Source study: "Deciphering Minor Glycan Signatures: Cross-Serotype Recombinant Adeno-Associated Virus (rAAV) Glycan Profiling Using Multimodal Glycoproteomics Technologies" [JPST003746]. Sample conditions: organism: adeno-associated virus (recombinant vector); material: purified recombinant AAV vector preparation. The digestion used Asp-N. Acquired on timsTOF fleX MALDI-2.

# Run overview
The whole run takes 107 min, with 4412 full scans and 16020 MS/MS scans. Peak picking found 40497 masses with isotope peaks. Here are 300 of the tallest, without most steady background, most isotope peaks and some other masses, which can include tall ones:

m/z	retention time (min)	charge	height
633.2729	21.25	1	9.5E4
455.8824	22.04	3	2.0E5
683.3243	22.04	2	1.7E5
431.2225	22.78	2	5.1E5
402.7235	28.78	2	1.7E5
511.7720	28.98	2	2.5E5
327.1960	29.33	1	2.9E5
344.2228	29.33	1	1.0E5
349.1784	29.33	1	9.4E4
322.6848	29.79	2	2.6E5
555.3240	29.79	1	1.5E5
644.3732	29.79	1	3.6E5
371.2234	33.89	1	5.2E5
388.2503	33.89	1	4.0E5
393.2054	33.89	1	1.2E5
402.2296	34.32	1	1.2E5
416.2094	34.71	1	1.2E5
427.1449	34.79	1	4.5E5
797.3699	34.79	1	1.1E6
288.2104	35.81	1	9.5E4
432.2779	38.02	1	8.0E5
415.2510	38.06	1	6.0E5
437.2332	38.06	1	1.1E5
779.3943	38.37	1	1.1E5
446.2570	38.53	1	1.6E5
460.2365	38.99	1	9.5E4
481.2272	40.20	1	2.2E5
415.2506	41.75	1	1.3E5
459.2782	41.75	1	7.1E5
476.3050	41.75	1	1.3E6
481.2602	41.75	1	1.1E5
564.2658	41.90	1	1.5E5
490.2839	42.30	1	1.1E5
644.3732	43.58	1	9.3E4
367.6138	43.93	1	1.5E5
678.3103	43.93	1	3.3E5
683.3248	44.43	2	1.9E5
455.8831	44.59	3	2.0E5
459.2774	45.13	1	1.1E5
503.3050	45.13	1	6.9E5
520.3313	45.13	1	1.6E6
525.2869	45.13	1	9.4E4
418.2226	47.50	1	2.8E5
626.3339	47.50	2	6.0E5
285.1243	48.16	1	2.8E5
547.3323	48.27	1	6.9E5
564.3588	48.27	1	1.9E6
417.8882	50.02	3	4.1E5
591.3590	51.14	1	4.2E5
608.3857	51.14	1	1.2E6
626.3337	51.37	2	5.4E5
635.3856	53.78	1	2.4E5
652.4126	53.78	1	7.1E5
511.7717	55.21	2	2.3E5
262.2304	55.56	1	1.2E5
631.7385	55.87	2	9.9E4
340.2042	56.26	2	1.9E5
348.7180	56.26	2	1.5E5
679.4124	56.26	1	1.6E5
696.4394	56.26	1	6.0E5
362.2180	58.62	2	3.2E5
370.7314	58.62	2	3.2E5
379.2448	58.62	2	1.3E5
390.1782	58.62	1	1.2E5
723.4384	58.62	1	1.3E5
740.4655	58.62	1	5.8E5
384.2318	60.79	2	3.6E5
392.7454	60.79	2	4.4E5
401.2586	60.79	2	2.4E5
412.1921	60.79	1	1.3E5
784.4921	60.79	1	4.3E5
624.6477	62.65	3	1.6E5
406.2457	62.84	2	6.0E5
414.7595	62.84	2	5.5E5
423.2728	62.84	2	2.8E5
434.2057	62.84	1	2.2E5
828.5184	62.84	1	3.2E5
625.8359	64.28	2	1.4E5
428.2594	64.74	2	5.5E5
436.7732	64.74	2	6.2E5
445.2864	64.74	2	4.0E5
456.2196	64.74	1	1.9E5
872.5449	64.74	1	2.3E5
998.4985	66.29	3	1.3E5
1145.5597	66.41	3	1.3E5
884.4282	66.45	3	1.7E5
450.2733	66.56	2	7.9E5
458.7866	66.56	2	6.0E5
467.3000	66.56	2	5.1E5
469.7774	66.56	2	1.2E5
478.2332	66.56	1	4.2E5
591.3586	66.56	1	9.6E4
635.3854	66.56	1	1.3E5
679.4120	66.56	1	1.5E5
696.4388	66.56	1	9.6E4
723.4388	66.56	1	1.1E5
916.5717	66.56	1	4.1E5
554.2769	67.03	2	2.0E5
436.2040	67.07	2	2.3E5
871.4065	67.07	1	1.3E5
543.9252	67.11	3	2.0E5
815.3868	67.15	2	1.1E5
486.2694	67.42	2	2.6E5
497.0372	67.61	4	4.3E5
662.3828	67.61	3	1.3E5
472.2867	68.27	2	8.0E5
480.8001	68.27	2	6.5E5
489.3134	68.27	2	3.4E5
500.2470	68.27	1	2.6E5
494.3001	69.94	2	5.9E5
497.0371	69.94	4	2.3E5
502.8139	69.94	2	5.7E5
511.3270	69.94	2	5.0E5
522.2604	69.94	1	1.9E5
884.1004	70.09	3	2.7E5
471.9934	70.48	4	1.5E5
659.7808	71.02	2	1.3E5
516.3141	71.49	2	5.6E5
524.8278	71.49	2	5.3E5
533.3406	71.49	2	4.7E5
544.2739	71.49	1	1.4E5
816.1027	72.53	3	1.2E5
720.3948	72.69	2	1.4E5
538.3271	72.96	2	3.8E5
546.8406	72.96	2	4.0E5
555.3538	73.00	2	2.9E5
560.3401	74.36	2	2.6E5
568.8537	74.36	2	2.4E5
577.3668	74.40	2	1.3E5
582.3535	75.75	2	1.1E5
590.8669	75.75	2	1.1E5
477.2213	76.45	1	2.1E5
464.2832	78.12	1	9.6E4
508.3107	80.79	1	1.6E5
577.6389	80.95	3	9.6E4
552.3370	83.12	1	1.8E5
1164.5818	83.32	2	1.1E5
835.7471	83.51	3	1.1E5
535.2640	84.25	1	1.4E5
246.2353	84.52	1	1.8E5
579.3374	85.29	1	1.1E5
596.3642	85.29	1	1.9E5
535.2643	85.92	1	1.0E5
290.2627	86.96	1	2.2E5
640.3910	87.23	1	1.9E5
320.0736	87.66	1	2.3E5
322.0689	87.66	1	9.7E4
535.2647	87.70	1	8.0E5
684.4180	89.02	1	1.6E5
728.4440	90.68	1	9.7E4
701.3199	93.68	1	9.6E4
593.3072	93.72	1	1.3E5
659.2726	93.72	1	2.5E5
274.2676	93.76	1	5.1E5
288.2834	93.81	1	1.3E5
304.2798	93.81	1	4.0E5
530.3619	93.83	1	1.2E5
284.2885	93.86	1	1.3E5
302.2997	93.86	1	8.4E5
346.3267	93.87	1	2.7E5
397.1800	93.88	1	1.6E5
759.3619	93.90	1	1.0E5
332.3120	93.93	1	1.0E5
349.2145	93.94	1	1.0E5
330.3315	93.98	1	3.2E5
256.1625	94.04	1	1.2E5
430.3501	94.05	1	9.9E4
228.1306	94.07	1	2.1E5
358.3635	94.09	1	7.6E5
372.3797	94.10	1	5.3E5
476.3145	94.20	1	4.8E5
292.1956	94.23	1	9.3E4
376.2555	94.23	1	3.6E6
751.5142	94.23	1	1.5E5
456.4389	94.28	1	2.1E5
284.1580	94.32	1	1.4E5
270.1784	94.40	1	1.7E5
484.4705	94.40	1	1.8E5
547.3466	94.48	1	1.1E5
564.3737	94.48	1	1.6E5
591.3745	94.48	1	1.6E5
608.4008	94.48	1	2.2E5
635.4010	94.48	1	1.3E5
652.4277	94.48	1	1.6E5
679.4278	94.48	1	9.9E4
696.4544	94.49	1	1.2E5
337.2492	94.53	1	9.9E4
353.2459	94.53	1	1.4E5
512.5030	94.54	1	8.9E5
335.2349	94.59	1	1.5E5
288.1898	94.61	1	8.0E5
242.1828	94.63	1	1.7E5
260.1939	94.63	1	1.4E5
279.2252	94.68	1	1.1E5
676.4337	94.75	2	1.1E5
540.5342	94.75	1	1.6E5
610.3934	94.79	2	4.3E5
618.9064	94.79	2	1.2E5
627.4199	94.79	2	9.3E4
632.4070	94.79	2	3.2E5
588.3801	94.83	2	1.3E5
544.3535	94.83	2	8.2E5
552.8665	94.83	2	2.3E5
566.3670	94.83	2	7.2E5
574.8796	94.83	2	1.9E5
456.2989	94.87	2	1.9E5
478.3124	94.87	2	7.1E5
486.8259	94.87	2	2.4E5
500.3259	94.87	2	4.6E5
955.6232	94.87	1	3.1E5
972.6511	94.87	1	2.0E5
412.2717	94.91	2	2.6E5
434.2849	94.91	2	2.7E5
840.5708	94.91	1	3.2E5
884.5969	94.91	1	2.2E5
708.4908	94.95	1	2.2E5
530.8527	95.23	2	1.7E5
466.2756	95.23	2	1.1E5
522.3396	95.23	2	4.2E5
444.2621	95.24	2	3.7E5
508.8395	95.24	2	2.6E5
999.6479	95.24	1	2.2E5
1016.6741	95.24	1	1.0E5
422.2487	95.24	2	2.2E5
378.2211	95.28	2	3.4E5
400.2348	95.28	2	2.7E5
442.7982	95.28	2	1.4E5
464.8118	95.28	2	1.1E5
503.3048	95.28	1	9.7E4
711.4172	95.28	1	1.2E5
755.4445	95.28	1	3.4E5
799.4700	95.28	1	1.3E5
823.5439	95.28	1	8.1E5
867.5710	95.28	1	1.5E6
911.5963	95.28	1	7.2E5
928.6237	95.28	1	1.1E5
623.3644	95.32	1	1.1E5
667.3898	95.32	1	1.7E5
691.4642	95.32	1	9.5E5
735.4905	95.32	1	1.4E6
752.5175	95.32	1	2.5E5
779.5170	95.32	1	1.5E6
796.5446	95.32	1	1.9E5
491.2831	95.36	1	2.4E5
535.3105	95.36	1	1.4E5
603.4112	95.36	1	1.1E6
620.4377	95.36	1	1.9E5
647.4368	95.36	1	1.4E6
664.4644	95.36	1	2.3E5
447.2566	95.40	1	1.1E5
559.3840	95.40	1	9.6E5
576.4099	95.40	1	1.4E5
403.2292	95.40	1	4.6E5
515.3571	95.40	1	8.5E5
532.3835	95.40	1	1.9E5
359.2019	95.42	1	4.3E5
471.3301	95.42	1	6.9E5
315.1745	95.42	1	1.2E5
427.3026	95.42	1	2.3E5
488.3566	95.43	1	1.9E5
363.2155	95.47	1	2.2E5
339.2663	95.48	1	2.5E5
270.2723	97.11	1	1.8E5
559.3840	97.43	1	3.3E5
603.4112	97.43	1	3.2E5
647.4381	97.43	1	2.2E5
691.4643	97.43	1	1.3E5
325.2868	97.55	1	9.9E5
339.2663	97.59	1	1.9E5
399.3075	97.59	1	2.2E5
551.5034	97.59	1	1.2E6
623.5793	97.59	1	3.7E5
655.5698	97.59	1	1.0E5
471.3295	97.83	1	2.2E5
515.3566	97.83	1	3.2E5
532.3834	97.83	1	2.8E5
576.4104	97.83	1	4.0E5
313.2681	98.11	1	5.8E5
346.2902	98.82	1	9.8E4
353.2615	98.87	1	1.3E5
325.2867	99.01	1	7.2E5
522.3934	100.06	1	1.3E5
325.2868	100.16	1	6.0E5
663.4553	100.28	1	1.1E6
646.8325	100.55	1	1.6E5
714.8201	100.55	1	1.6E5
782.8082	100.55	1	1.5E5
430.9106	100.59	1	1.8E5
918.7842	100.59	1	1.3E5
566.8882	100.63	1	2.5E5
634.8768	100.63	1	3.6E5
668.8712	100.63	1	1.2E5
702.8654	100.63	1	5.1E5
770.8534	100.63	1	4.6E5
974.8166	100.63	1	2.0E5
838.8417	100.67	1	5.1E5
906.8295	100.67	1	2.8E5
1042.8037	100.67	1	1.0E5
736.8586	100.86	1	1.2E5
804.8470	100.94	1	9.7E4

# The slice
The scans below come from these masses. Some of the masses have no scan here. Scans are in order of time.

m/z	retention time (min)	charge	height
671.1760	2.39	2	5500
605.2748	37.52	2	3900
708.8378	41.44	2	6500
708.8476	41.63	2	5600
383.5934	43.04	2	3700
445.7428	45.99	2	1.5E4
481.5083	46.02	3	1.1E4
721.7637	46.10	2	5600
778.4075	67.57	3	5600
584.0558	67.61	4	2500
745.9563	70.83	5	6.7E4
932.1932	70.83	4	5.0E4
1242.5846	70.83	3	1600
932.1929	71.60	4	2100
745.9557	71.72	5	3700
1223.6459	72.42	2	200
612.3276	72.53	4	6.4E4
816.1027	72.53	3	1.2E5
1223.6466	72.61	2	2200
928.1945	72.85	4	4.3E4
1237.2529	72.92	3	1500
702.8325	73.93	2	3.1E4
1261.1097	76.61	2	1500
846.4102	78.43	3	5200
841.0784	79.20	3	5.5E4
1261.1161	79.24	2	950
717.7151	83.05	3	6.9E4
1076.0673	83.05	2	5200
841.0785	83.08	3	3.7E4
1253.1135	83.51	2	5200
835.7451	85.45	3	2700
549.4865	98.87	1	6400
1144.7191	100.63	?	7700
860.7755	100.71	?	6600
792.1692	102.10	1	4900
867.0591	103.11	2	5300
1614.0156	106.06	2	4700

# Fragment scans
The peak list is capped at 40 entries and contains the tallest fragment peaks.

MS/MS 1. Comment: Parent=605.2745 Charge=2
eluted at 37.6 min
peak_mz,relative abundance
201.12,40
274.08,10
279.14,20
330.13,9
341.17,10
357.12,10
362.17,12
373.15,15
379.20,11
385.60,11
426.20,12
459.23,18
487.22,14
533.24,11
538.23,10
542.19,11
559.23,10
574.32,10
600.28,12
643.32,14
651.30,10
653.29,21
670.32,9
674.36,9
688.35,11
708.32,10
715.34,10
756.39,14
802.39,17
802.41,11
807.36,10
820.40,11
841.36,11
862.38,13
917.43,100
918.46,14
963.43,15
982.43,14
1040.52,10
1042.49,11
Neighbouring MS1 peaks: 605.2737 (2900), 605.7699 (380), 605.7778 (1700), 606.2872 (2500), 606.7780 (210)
Sequences that fit:
1) DIDNTRM(+15.99)TLD (0.90)
Assignments:
ion	m/z
b5	559.23
y5	651.30
b6	715.34
b7	862.38
y8-CH4SO	917.43
b8	963.43

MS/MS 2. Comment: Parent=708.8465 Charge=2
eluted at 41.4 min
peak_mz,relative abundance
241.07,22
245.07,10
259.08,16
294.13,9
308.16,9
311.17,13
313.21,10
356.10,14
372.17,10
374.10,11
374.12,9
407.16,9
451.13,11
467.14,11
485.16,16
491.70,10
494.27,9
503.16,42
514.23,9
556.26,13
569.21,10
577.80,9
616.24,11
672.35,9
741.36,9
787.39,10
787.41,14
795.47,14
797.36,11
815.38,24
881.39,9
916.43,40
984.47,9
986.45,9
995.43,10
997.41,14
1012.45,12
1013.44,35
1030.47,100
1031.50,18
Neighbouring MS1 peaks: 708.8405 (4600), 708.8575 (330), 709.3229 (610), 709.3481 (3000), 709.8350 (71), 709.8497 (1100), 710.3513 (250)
Sequences that fit:
1) DEEEIKATNPVAT (0.99)
Assignments:
ion	m/z
b2	245.07
b3-H2O	356.10
b3	374.12
b4-H2O	485.16
b4	503.16
y11-H2O++	577.80
b5	616.24
b7-H2O	797.36
b7	815.38
b8	916.43
b9-H2O	1012.45
b9-NH3	1013.44
b9	1030.47

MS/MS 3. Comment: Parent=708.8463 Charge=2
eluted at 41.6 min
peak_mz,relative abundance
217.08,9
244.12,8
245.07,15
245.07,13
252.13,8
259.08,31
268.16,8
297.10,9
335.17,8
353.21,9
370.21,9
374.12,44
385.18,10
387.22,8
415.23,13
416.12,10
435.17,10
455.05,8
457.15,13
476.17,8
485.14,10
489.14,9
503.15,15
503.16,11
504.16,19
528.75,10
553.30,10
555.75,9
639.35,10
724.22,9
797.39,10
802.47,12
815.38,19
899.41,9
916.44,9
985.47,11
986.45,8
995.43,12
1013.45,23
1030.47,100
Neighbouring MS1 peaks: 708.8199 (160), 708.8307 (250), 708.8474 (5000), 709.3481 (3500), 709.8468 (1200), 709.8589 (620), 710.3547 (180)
Same precursor as scan 2 and at about the same time. The peaks in common include scan 2's b3, b4, b7, b8 and b9.
Sequences that fit:
1) DEEEIKATNPVAT (0.90)
Assignments:
ion	m/z
b3	374.12
y4	387.22
b4	503.16
b10-NH3++	555.75
b7	815.38
b8-NH3	899.41
b8	916.44
b9-NH3	1013.45
b9	1030.47

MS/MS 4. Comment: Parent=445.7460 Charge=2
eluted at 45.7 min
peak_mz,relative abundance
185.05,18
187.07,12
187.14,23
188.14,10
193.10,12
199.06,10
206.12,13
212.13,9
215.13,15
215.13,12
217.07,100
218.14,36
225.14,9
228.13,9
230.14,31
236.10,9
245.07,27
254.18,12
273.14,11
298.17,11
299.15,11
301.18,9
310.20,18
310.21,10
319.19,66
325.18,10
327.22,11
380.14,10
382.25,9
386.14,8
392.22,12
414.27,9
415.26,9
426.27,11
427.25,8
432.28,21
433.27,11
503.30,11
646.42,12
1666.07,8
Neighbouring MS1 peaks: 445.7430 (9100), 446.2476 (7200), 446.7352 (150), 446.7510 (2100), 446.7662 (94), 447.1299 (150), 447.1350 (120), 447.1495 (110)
Sequences that fit:
1) DELTLTKA (0.70)
Assignments:
ion	m/z
y3	319.19
b7-H2O++	392.22
y4-H2O	414.27
y4-NH3	415.26
y4	432.28
y6	646.42

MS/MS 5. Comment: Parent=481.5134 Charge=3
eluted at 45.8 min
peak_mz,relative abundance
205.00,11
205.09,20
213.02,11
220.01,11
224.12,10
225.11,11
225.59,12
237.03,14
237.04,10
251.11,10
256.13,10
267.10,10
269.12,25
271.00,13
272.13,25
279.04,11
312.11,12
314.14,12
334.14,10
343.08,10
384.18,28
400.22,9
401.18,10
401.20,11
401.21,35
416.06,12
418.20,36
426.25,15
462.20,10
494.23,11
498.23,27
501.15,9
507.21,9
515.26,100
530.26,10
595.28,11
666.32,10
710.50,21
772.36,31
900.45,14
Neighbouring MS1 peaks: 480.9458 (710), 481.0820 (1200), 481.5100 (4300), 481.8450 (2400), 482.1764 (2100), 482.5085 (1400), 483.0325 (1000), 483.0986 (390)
Sequences that fit:
1) DC[+45.9877]C[+45.9877]EKQEPERN (0.75)
Assignments:
ion	m/z
a2	237.04
y5-NH3++	314.14
y3-NH3	401.18
y3	418.20
y4-NH3	498.23
y4	515.26
y6	772.36
y7	900.45

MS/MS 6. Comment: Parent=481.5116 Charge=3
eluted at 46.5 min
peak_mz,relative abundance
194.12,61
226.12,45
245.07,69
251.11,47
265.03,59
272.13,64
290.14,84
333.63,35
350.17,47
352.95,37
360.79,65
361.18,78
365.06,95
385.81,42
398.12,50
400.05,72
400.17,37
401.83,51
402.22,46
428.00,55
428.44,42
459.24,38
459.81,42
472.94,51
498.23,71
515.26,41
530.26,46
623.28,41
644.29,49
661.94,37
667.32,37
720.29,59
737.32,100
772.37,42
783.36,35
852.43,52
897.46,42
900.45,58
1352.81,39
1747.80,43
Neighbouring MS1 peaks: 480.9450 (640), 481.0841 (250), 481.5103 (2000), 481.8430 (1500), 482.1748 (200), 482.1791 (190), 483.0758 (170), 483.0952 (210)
Sequences that fit:
1) DC[+45.9877]C[+45.9877]EKQEPERN (0.90)
Assignments:
ion	m/z
b2	265.03
y4-NH3	498.23
y4	515.26
y5	644.29
y6	772.37
y7	900.45

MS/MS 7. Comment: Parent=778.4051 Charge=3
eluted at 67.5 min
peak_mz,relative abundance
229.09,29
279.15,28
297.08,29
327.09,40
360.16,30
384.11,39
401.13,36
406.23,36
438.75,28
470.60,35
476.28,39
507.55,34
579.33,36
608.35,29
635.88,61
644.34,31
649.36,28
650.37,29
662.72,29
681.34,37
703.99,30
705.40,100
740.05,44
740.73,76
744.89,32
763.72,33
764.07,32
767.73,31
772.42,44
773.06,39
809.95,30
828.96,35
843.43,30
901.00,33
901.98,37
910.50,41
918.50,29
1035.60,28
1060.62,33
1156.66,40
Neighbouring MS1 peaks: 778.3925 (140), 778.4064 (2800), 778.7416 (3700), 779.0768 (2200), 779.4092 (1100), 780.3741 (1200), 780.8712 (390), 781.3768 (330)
Sequences that fit:
1) DNNGLYTEPRPIGTRYLTRP (0.60)
Assignments:
ion	m/z
b3-NH3	327.09
b4-NH3	384.11
b4	401.13
y5	649.36
y12-NH3++	705.40
y14++	828.96
y15-NH3++	901.98
y15++	910.50
y10-NH3	1156.66

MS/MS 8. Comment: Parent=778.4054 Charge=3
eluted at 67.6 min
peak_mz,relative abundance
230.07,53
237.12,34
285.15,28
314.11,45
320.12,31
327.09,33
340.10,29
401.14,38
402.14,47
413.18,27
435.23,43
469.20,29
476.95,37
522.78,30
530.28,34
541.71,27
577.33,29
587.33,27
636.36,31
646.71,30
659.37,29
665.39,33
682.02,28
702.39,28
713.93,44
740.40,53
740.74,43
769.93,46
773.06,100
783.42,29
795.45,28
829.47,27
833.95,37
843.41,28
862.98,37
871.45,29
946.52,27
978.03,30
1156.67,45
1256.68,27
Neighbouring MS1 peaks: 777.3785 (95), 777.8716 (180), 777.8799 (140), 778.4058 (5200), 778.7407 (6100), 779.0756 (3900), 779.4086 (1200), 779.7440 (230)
Sequences that fit:
1) DNNGLYTEPRPIGTRYLTRP (0.60)
Assignments:
ion	m/z
b3-NH3	327.09
b4	401.14
y10++	587.33
y11++	665.39
y12++	713.93
y13-NH3++	769.93
y8-NH3	946.52

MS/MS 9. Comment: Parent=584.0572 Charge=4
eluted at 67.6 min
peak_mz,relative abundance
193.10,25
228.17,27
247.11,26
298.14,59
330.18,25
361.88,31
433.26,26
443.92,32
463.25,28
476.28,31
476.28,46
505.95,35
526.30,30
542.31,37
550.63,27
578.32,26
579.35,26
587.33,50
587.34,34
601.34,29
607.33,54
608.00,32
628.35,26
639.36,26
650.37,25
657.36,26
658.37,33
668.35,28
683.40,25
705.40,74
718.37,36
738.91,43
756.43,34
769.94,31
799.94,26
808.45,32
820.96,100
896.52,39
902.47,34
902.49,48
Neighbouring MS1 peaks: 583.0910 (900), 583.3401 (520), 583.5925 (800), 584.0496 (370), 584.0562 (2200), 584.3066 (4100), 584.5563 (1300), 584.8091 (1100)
Sequences that fit: not identified

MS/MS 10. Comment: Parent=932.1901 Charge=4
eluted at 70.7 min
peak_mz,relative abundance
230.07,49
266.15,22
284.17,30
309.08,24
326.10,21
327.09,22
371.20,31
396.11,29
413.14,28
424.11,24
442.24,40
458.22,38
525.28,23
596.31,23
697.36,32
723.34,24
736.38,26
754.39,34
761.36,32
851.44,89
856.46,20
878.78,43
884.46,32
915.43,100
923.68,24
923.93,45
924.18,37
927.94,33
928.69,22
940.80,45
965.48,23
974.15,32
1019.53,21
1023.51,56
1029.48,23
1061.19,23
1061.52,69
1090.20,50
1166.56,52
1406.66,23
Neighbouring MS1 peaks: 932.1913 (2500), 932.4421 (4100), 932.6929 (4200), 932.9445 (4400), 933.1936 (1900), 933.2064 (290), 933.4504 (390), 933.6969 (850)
Sequences that fit:
1) DNNNSNFTWTGASKYNLNGRESIINPGTAM(+15.99)ASHK (0.55)
Assignments:
ion	m/z
b3-NH3	327.09
y3	371.20
y4	442.24
y9++	458.22
y5-CH4SO	525.28
y6-CH4SO	596.31
y7-CH4SO	697.36
y8-CH4SO	754.39
y7	761.36
y9-CH4SO	851.44
y9	915.43
prec-NH3++++	927.94
y10-CH4SO	965.48
y27+++	974.15
y10	1029.48
y29+++	1061.19
y29+++ M+1	1061.52
y30+++	1090.20

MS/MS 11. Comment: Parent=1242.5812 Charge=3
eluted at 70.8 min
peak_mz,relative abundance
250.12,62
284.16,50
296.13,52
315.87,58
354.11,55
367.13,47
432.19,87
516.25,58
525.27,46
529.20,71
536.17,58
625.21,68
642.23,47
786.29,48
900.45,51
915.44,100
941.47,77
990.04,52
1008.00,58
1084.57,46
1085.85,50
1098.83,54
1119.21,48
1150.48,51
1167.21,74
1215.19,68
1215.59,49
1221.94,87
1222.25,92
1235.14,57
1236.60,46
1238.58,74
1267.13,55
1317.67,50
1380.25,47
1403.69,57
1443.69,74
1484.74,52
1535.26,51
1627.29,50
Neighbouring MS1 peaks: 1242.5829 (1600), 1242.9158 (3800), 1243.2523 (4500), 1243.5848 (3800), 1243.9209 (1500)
Sequences that fit:
1) DNNNSNFTWTGASKYNLNGRESIINPGTAM(+15.99)ASHK (0.55)
Assignments:
ion	m/z
y5-CH4SO	525.27
y9	915.44
prec-H2O+++	1236.60

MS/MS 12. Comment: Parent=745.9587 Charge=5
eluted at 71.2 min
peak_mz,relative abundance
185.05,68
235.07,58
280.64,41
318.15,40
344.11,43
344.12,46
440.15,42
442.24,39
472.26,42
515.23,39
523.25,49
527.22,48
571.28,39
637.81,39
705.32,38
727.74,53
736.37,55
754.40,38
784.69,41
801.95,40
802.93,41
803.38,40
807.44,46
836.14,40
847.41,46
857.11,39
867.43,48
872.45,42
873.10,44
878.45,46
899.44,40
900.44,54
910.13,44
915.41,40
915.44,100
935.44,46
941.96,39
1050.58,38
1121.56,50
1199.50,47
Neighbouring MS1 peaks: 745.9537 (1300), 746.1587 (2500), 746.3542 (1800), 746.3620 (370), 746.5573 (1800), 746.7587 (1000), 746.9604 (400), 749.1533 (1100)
Sequences that fit:
1) DNNNSNFTWTGASKYNLNGRESIINPGTAM(+15.99)ASHK (0.50)
2) DNNNSNFTWTGASKYNLNGRESIINP(+15.99)GTAMASHK (0.05)
Assignments, taking the likeliest candidate:
ion	m/z
b3	344.12
b4-H2O	440.15
y4	442.24
y10++	515.23
y14++	736.37
y25+++	878.45
y9	915.44

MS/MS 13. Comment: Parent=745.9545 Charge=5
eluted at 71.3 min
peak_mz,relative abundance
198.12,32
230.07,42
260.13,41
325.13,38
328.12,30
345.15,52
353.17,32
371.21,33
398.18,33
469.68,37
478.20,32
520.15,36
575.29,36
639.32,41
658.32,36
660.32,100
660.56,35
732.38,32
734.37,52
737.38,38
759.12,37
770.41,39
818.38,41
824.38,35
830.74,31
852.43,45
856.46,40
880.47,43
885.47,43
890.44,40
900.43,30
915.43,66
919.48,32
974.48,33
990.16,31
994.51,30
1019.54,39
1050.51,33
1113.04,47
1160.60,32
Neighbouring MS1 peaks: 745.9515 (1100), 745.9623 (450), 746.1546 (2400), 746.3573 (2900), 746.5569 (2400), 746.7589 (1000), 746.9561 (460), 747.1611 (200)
Sequences that fit:
1) DNNNSNFTWTGASKYNLNGRESIINPGTAM(+15.99)ASHK (0.60)
Assignments:
ion	m/z
y3	371.21
y6	660.32
y8	818.38
b22+++	824.38
y9	915.43

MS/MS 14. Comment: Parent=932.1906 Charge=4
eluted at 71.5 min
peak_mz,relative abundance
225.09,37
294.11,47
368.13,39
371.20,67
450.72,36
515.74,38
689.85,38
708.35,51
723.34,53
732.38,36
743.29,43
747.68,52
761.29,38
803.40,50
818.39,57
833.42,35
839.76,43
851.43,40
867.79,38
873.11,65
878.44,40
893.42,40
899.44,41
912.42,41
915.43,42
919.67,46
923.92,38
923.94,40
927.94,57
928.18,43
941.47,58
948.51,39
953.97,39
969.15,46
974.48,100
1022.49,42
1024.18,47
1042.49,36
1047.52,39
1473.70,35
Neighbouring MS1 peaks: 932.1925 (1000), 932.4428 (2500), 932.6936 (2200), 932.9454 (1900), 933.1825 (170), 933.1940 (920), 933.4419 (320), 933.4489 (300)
Sequences that fit:
1) DNNNSNFTWTGASKYNLNGRESIINPGTAM(+15.99)ASHK (0.45)
2) DNNNSNFTWTGASKYNLNGRESIINP(+15.99)GTAMASHK (0.05)
3) DNNNSNFTW(+15.99)TGASKYNLNGRESIINPGTAMASHK (0.05)
Assignments, taking the likeliest candidate:
ion	m/z
y3	371.20
y8	818.39
y9-CH4SO	851.43
y25+++	878.44
y9	915.43
prec-NH3++++	927.94
prec-NH3++++ M+1	928.18

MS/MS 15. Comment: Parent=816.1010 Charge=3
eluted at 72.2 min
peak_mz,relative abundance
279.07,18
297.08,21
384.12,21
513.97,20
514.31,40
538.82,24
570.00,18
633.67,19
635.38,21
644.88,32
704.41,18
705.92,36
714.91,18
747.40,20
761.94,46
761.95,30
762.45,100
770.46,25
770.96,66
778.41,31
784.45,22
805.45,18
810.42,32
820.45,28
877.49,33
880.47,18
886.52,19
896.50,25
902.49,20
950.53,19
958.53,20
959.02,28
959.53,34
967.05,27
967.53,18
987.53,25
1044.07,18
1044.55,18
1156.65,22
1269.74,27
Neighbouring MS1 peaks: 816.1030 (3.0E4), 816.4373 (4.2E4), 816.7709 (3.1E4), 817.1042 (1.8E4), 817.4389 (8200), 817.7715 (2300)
Sequences that fit:
1) DNNGLYTEPRPIGTRYLTRPL (0.60)
Assignments:
ion	m/z
b4-NH3	384.12
y9++	538.82
y11-NH3++	635.38
y13-NH3++	761.94
y6	762.45
y13++	770.46
prec-NH3+++	810.42
y16-NH3++	958.53
y16++	967.05
y11-NH3	1269.74

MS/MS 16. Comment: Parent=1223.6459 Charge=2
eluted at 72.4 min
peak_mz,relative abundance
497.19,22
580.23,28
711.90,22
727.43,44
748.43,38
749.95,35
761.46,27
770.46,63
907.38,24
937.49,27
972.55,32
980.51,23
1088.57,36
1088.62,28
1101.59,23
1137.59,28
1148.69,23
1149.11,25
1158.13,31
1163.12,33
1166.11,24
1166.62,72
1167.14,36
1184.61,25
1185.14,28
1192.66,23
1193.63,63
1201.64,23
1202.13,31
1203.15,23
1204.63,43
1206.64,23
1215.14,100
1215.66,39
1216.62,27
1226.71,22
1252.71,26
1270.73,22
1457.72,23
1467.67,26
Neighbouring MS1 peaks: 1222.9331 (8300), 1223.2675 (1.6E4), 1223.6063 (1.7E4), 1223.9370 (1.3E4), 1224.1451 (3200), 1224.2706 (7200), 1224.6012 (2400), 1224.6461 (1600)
Sequences that fit:
1) DNNGLYTEPRPIGTRYLTRPL (0.60)
Assignments:
ion	m/z
b5-NH3	497.19
y13-H2O++	761.46
y13++	770.46
b8	907.38
b20-H2O++	1149.11
y20++	1166.11
prec-NH3++	1215.14

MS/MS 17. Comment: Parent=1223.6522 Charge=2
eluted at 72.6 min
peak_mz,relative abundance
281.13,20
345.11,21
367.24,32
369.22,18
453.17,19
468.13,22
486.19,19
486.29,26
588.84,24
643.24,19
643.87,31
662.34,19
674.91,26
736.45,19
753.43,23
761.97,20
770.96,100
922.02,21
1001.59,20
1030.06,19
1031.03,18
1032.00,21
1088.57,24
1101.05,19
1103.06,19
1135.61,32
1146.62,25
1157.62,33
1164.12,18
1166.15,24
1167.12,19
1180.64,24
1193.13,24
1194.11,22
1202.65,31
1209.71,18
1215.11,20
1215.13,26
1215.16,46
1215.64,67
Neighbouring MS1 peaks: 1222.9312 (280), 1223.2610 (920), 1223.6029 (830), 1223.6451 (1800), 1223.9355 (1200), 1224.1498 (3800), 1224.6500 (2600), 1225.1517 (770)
Sequences that fit:
1) DNNGLYTEPRPIGTRYLTRPL (0.60)
Assignments:
ion	m/z
y3-H2O	367.24
y4	486.29
y11++	643.87
y8-H2O	1001.59
b19-NH3++	1101.05
y20-NH3++	1157.62
y20++	1166.15
prec-NH3++	1215.13
prec-NH3++ M+1	1215.64

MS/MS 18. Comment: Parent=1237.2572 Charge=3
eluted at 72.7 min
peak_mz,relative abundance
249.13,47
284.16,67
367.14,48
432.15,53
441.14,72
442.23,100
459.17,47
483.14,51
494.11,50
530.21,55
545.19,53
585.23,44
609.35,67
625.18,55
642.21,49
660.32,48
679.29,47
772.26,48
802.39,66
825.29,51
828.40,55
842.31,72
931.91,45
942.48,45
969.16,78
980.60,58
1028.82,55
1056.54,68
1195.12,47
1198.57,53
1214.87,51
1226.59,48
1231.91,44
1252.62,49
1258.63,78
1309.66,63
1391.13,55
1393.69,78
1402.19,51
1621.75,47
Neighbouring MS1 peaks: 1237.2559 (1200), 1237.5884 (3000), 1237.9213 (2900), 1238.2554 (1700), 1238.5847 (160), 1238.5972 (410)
Sequences that fit:
1) DNNNSNFTWTGASKYNLNGRESIINPGTAMASHK (0.60)
Assignments:
ion	m/z
b4-NH3	441.14
y4	442.23
b5	545.19
b6-NH3	642.21
y8	802.39
y24++	1258.63
y13-NH3	1309.66
y26-NH3++	1393.69
y26++	1402.19

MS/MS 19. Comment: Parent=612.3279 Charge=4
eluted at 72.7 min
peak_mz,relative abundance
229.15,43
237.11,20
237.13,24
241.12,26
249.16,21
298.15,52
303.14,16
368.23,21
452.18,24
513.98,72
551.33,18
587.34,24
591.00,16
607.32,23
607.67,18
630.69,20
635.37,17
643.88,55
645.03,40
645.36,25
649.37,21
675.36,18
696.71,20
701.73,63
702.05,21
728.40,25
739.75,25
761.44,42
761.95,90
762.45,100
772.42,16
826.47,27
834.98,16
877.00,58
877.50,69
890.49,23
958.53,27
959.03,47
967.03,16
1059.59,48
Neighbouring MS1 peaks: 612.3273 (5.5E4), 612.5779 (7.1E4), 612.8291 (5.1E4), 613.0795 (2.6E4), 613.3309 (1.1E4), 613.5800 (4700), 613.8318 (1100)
Sequences that fit:
1) DNNGLYTEPRPIGTRYLTRPL (0.90)
Assignments:
ion	m/z
y3-NH3	368.23
y13+++	513.98
y11-NH3++	635.37
y11++	643.88
y16+++	645.03
y18+++	701.73
y19+++	739.75
y13-H2O++	761.44
y13-NH3++	761.95
y6	762.45
y14-NH3++	826.47
y14++	834.98
y15-NH3++	877.00
y15-NH3++ M+1	877.50
y16-NH3++	958.53
y16-NH3++ M+1	959.03
y16++	967.03
y9-NH3	1059.59

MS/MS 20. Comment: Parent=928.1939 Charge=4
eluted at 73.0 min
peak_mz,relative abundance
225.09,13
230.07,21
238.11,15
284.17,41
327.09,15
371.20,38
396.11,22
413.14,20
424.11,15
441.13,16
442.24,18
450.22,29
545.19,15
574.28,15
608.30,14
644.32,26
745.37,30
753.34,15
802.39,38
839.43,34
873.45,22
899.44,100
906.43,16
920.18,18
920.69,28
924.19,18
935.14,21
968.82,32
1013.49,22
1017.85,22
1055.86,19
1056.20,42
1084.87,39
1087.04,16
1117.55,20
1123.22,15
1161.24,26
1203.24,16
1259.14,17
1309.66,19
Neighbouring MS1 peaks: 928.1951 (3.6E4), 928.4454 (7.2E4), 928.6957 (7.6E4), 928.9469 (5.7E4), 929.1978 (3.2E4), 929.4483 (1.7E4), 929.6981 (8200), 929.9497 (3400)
Sequences that fit:
1) DNNNSNFTWTGASKYNLNGRESIINPGTAMASHK (0.90)
Assignments:
ion	m/z
y2	284.17
y3	371.20
b4-NH3	441.13
y4	442.24
y9++	450.22
b5	545.19
y6	644.32
y7	745.37
y8	802.39
y24+++	839.43
y9	899.44
y26+++	935.14
y27+++	968.82
y10	1013.49
y28+++	1017.85
y29+++	1055.86
y29+++ M+1	1056.20
y30+++	1084.87
y20++	1087.04
y13-NH3	1309.66

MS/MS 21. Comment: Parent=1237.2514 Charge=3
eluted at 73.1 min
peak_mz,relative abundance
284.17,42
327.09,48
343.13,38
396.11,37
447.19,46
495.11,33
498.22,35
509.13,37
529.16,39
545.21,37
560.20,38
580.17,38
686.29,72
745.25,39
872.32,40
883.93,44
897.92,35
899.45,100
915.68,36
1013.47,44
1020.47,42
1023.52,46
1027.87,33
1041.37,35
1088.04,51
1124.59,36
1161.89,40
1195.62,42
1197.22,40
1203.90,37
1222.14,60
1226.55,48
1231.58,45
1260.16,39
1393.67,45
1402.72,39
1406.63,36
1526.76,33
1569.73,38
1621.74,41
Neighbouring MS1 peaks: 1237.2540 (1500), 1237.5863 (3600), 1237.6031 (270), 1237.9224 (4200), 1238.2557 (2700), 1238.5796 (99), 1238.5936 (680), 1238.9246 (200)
The same neutral mass as scan 20, in a different charge state and at about the same time. Recurring here: scan 20's y2, y9 and y10.
Sequences that fit:
1) DNNNSNFTWTGASKYNLNGRESIINPGTAMASHK (0.60)
Assignments:
ion	m/z
y2	284.17
b3-NH3	327.09
y9	899.45
y10	1013.47
prec-NH3+++	1231.58
y26-NH3++	1393.67

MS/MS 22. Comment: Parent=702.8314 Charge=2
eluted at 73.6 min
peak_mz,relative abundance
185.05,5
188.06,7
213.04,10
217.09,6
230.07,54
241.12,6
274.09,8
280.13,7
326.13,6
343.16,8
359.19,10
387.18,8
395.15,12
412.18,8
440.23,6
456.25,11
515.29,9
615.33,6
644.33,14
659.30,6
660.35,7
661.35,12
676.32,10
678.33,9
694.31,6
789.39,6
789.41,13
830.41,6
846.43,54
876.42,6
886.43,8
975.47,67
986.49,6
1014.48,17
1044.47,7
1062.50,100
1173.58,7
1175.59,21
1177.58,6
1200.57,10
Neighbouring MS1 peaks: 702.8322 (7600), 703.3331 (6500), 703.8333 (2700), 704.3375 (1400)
Sequences that fit:
1) DNLSEGIREWW (0.99)
Assignments:
ion	m/z
b3-NH3	326.13
b3	343.16
b4-H2O	412.18
y4-NH3	659.30
y4	676.32
prec-NH3++	694.31
y5	789.41
y6	846.43
y7	975.47
a9	986.49
b9	1014.48
y8	1062.50
y9	1175.59
b10	1200.57

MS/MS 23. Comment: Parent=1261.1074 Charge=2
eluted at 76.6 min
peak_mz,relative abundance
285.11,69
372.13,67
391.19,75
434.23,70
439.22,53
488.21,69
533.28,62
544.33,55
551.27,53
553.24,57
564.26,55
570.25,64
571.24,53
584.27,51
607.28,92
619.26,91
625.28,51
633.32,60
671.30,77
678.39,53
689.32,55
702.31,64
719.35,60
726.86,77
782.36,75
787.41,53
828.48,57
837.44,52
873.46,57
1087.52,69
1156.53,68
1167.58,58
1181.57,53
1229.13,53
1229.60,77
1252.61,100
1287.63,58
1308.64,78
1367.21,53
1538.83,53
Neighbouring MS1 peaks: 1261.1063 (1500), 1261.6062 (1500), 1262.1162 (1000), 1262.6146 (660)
Sequences that fit:
1) DKFFPMSGVM(+15.99)IFGKESAGASNTAL (0.30)
2) DKFFPM(+15.99)SGVMIFGKESAGASNTAL (0.25)
Assignments, taking the likeliest candidate:
ion	m/z
y7	633.32
y12-H2O	1087.52
b10	1156.53
y13	1252.61

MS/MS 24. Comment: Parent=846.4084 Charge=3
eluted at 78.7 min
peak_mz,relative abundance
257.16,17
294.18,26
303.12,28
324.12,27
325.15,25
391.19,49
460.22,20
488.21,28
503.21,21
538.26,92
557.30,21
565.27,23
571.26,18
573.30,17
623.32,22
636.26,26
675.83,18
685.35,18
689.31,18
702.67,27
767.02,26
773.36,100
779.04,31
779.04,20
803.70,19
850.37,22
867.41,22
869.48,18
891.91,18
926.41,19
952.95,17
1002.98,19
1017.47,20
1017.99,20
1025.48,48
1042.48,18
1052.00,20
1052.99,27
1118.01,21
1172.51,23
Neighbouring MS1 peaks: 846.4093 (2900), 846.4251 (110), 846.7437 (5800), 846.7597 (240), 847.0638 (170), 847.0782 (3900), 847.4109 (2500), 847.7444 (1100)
Sequences that fit:
1) DKFFPM(+15.99)SGVM(+15.99)IFGKESAGASNTAL (0.90)
Assignments:
ion	m/z
b3	391.19
b4	538.26
b8	926.41
b17++	952.95
b9	1025.48
b20-NH3++	1052.00
b10	1172.51

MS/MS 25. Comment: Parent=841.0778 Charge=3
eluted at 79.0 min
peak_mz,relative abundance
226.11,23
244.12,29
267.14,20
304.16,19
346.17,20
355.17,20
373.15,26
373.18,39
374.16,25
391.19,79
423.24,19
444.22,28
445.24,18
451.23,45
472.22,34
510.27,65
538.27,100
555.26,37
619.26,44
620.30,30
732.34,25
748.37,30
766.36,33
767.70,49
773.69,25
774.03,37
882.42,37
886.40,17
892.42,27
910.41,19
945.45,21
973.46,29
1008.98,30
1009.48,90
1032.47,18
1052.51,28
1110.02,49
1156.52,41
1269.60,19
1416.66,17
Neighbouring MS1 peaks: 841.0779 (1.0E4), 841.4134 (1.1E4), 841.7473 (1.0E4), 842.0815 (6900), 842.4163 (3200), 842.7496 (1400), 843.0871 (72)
Compared with scan 24, this peptide measures about 15.99 Da lighter. Recurring here: that scan's b3 and b4. Moved by the same mass: scan 24's b8 to 910.41, b9 to 1009.48, b10 to 1156.52.
Sequences that fit:
1) DKFFPMSGVM(+15.99)IFGKESAGASNTAL (0.90)
Assignments:
ion	m/z
b3-H2O	373.18
b3	391.19
internal KFF	423.24
internal PMSGV	472.22
a4	510.27
b4	538.27
internal PMSGVM(+15.99)	619.26
b6	766.36
a8	882.42
b8	910.41
b18++	973.46
b19++	1008.98
b9	1009.48
b20++	1052.51
b10	1156.52
b11	1269.60
b12	1416.66

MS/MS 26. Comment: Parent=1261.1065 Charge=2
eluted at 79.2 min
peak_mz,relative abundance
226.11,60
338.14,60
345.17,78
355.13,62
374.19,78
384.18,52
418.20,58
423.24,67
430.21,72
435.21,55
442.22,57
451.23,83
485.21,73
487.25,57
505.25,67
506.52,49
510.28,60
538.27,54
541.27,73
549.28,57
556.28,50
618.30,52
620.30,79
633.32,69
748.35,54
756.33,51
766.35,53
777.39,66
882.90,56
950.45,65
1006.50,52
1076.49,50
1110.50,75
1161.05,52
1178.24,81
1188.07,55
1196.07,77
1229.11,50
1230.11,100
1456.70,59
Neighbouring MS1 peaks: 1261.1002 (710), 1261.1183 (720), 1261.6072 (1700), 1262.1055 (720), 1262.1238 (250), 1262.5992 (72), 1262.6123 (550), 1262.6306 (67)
Sequences that fit:
1) DKFFPMSGVM(+15.99)IFGKESAGASNTAL (0.60)
Assignments:
ion	m/z
y5-H2O	487.25
b4	538.27
b5-NH3	618.30
y7	633.32
b6-H2O	748.35
b6	766.35
prec-CH4SO++	1229.11

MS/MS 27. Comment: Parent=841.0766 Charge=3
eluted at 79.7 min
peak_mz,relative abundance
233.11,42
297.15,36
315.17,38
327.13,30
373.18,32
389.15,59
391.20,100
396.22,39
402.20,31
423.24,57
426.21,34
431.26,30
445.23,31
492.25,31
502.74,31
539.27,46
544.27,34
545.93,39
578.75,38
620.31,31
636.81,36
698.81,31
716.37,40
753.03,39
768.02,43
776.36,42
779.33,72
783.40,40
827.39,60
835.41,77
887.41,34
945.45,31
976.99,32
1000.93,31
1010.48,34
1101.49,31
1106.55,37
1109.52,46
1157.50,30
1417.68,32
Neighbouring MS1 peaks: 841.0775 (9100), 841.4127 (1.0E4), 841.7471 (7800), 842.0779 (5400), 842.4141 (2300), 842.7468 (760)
Sequences that fit:
1) DKFFPMSGVM(+15.99)IFGKESAGASNTAL (0.50)
2) DKFFPM(+15.99)SGVMIFGKESAGASNTAL (0.10)
Assignments, taking the likeliest candidate:
ion	m/z
internal GKE-H2O	297.15
internal GKE	315.17
b3-H2O	373.18
b3	391.20
internal KFF	423.24
y12-H2O++	544.27
b10++	578.75
prec-NH3+++	835.41
b21++	1109.52

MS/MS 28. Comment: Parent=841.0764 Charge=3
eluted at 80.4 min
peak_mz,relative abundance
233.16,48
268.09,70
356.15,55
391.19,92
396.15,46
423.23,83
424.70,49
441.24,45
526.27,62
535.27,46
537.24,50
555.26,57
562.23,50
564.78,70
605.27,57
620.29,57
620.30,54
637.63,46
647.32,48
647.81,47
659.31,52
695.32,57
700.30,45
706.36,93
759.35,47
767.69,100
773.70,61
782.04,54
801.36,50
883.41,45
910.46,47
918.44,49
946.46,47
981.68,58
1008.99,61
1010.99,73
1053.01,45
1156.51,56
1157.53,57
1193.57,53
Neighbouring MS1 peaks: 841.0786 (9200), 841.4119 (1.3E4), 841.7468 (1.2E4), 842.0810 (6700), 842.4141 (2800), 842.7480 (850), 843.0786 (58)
Sequences that fit:
1) DKFFPMSGVM(+15.99)IFGKESAGASNTAL (0.35)
2) DKFFPM(+15.99)SGVMIFGKESAGASNTAL (0.20)
Assignments, taking the likeliest candidate:
ion	m/z
b3	391.19
b19++	1008.99
b10	1156.51
b10 M+1	1157.53

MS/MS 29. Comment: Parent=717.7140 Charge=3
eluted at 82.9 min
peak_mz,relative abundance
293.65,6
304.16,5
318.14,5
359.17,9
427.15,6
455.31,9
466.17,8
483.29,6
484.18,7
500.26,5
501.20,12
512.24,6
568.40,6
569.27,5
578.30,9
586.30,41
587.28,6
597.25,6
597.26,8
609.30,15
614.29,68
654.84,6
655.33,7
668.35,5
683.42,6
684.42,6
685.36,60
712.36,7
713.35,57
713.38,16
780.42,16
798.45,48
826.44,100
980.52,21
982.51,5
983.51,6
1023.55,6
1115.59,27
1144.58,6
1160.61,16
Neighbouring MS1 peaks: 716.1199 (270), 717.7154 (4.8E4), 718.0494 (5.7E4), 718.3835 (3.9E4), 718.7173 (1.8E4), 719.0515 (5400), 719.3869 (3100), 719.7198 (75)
Sequences that fit:
1) DDGRGLVLPGYKYLGPFNGL (0.90)
Assignments:
ion	m/z
internal PFN	359.17
b4-NH3	427.15
b5-NH3	484.18
b5	501.20
a6	586.30
y6-NH3	587.28
b6-NH3	597.26
internal PGYKY	609.30
b6	614.29
y12-NH3++	654.84
y12-NH3++ M+1	655.33
a7	685.36
b7	713.35
a8	798.45
b8	826.44
b10	980.52

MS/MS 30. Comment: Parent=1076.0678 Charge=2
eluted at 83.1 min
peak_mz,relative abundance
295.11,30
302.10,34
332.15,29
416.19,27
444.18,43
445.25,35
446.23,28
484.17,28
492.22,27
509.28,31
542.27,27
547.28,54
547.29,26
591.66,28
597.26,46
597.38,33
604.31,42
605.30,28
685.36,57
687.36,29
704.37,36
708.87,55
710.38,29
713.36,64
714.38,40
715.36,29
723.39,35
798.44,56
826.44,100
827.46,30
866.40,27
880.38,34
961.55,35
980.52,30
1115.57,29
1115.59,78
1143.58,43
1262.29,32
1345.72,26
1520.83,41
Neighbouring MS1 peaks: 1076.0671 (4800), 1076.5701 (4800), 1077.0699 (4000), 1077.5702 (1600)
Same neutral mass as scan 29, in a different charge state and at about the same time. Recurring here: scan 29's b7, b8 and b10.
Sequences that fit:
1) DDGRGLVLPGYKYLGPFNGL (0.90)
Assignments:
ion	m/z
a4	416.19
b4	444.18
b5-NH3	484.17
y5	547.29
b6-NH3	597.26
y6	604.31
a7	685.36
b13-H2O++	708.87
b7	713.36
a8	798.44
b8	826.44
b10	980.52
a11	1115.59
b11	1143.58
y14-NH3	1520.83

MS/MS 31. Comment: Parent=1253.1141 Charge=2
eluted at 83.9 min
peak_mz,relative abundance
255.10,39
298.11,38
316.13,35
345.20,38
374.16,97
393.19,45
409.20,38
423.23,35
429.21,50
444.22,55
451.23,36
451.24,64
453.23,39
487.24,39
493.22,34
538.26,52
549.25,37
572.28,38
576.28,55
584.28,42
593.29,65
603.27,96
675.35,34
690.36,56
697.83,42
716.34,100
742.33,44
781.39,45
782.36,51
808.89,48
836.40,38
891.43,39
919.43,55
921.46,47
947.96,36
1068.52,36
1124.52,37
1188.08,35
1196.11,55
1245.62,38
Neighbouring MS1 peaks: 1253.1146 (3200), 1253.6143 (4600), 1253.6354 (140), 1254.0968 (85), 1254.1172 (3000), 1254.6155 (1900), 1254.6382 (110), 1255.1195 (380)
Sequences that fit:
1) DKFFPMSGVMIFGKESAGASNTAL (0.60)
Assignments:
ion	m/z
y5-H2O	487.24
b4	538.26

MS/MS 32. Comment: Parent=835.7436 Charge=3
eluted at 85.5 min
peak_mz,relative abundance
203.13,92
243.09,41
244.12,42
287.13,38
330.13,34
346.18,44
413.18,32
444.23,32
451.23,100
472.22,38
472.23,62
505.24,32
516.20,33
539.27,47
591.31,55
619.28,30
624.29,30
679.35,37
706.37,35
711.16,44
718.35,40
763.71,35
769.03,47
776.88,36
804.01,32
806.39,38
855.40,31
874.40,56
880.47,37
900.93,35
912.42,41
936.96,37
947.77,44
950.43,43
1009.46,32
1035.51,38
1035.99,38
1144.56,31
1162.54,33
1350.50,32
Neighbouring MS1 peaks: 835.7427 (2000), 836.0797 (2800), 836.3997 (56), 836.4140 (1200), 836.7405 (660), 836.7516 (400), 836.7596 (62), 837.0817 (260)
Sequences that fit:
1) DKFFPMSGVMIFGKESAGASNTAL (0.60)
Assignments:
ion	m/z
b9++	505.24
b17++	936.96
b9	1009.46
b20-H2O++	1035.51
b20-NH3++	1035.99

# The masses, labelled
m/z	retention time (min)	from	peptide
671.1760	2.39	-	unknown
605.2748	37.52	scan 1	DIDNTRM(+15.99)TLD
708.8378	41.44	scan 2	DEEEIKATNPVAT
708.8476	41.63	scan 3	DEEEIKATNPVAT
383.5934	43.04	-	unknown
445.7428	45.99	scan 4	DELTLTKA (uncertain)
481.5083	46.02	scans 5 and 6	DC[+45.9877]C[+45.9877]EKQEPERN
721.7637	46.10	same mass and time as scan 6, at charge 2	DC[+45.9877]C[+45.9877]EKQEPERN
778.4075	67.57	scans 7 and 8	DNNGLYTEPRPIGTRYLTRP (uncertain)
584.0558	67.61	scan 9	unknown
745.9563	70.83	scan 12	DNNNSNFTWTGASKYNLNGRESIINPGTAM(+15.99)ASHK (uncertain)
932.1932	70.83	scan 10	DNNNSNFTWTGASKYNLNGRESIINPGTAM(+15.99)ASHK (uncertain)
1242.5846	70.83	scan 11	DNNNSNFTWTGASKYNLNGRESIINPGTAM(+15.99)ASHK (uncertain)
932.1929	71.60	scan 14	DNNNSNFTWTGASKYNLNGRESIINPGTAM(+15.99)ASHK (only a guess)
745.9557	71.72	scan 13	DNNNSNFTWTGASKYNLNGRESIINPGTAM(+15.99)ASHK (uncertain)
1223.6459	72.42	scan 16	DNNGLYTEPRPIGTRYLTRPL (uncertain)
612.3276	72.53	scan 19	DNNGLYTEPRPIGTRYLTRPL
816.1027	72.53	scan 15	DNNGLYTEPRPIGTRYLTRPL (uncertain)
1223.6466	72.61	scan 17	DNNGLYTEPRPIGTRYLTRPL (uncertain)
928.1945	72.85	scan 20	DNNNSNFTWTGASKYNLNGRESIINPGTAMASHK
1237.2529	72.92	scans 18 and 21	DNNNSNFTWTGASKYNLNGRESIINPGTAMASHK (uncertain)
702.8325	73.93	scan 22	DNLSEGIREWW
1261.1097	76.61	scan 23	DKFFPMSGVM(+15.99)IFGKESAGASNTAL (only a guess)
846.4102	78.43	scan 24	DKFFPM(+15.99)SGVM(+15.99)IFGKESAGASNTAL
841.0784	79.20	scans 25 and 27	DKFFPMSGVM(+15.99)IFGKESAGASNTAL
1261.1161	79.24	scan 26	DKFFPMSGVM(+15.99)IFGKESAGASNTAL (uncertain)
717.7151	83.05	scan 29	DDGRGLVLPGYKYLGPFNGL
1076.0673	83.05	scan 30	DDGRGLVLPGYKYLGPFNGL
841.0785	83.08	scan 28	DKFFPMSGVM(+15.99)IFGKESAGASNTAL (only a guess)
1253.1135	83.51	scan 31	DKFFPMSGVMIFGKESAGASNTAL (uncertain)
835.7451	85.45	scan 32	DKFFPMSGVMIFGKESAGASNTAL (uncertain)
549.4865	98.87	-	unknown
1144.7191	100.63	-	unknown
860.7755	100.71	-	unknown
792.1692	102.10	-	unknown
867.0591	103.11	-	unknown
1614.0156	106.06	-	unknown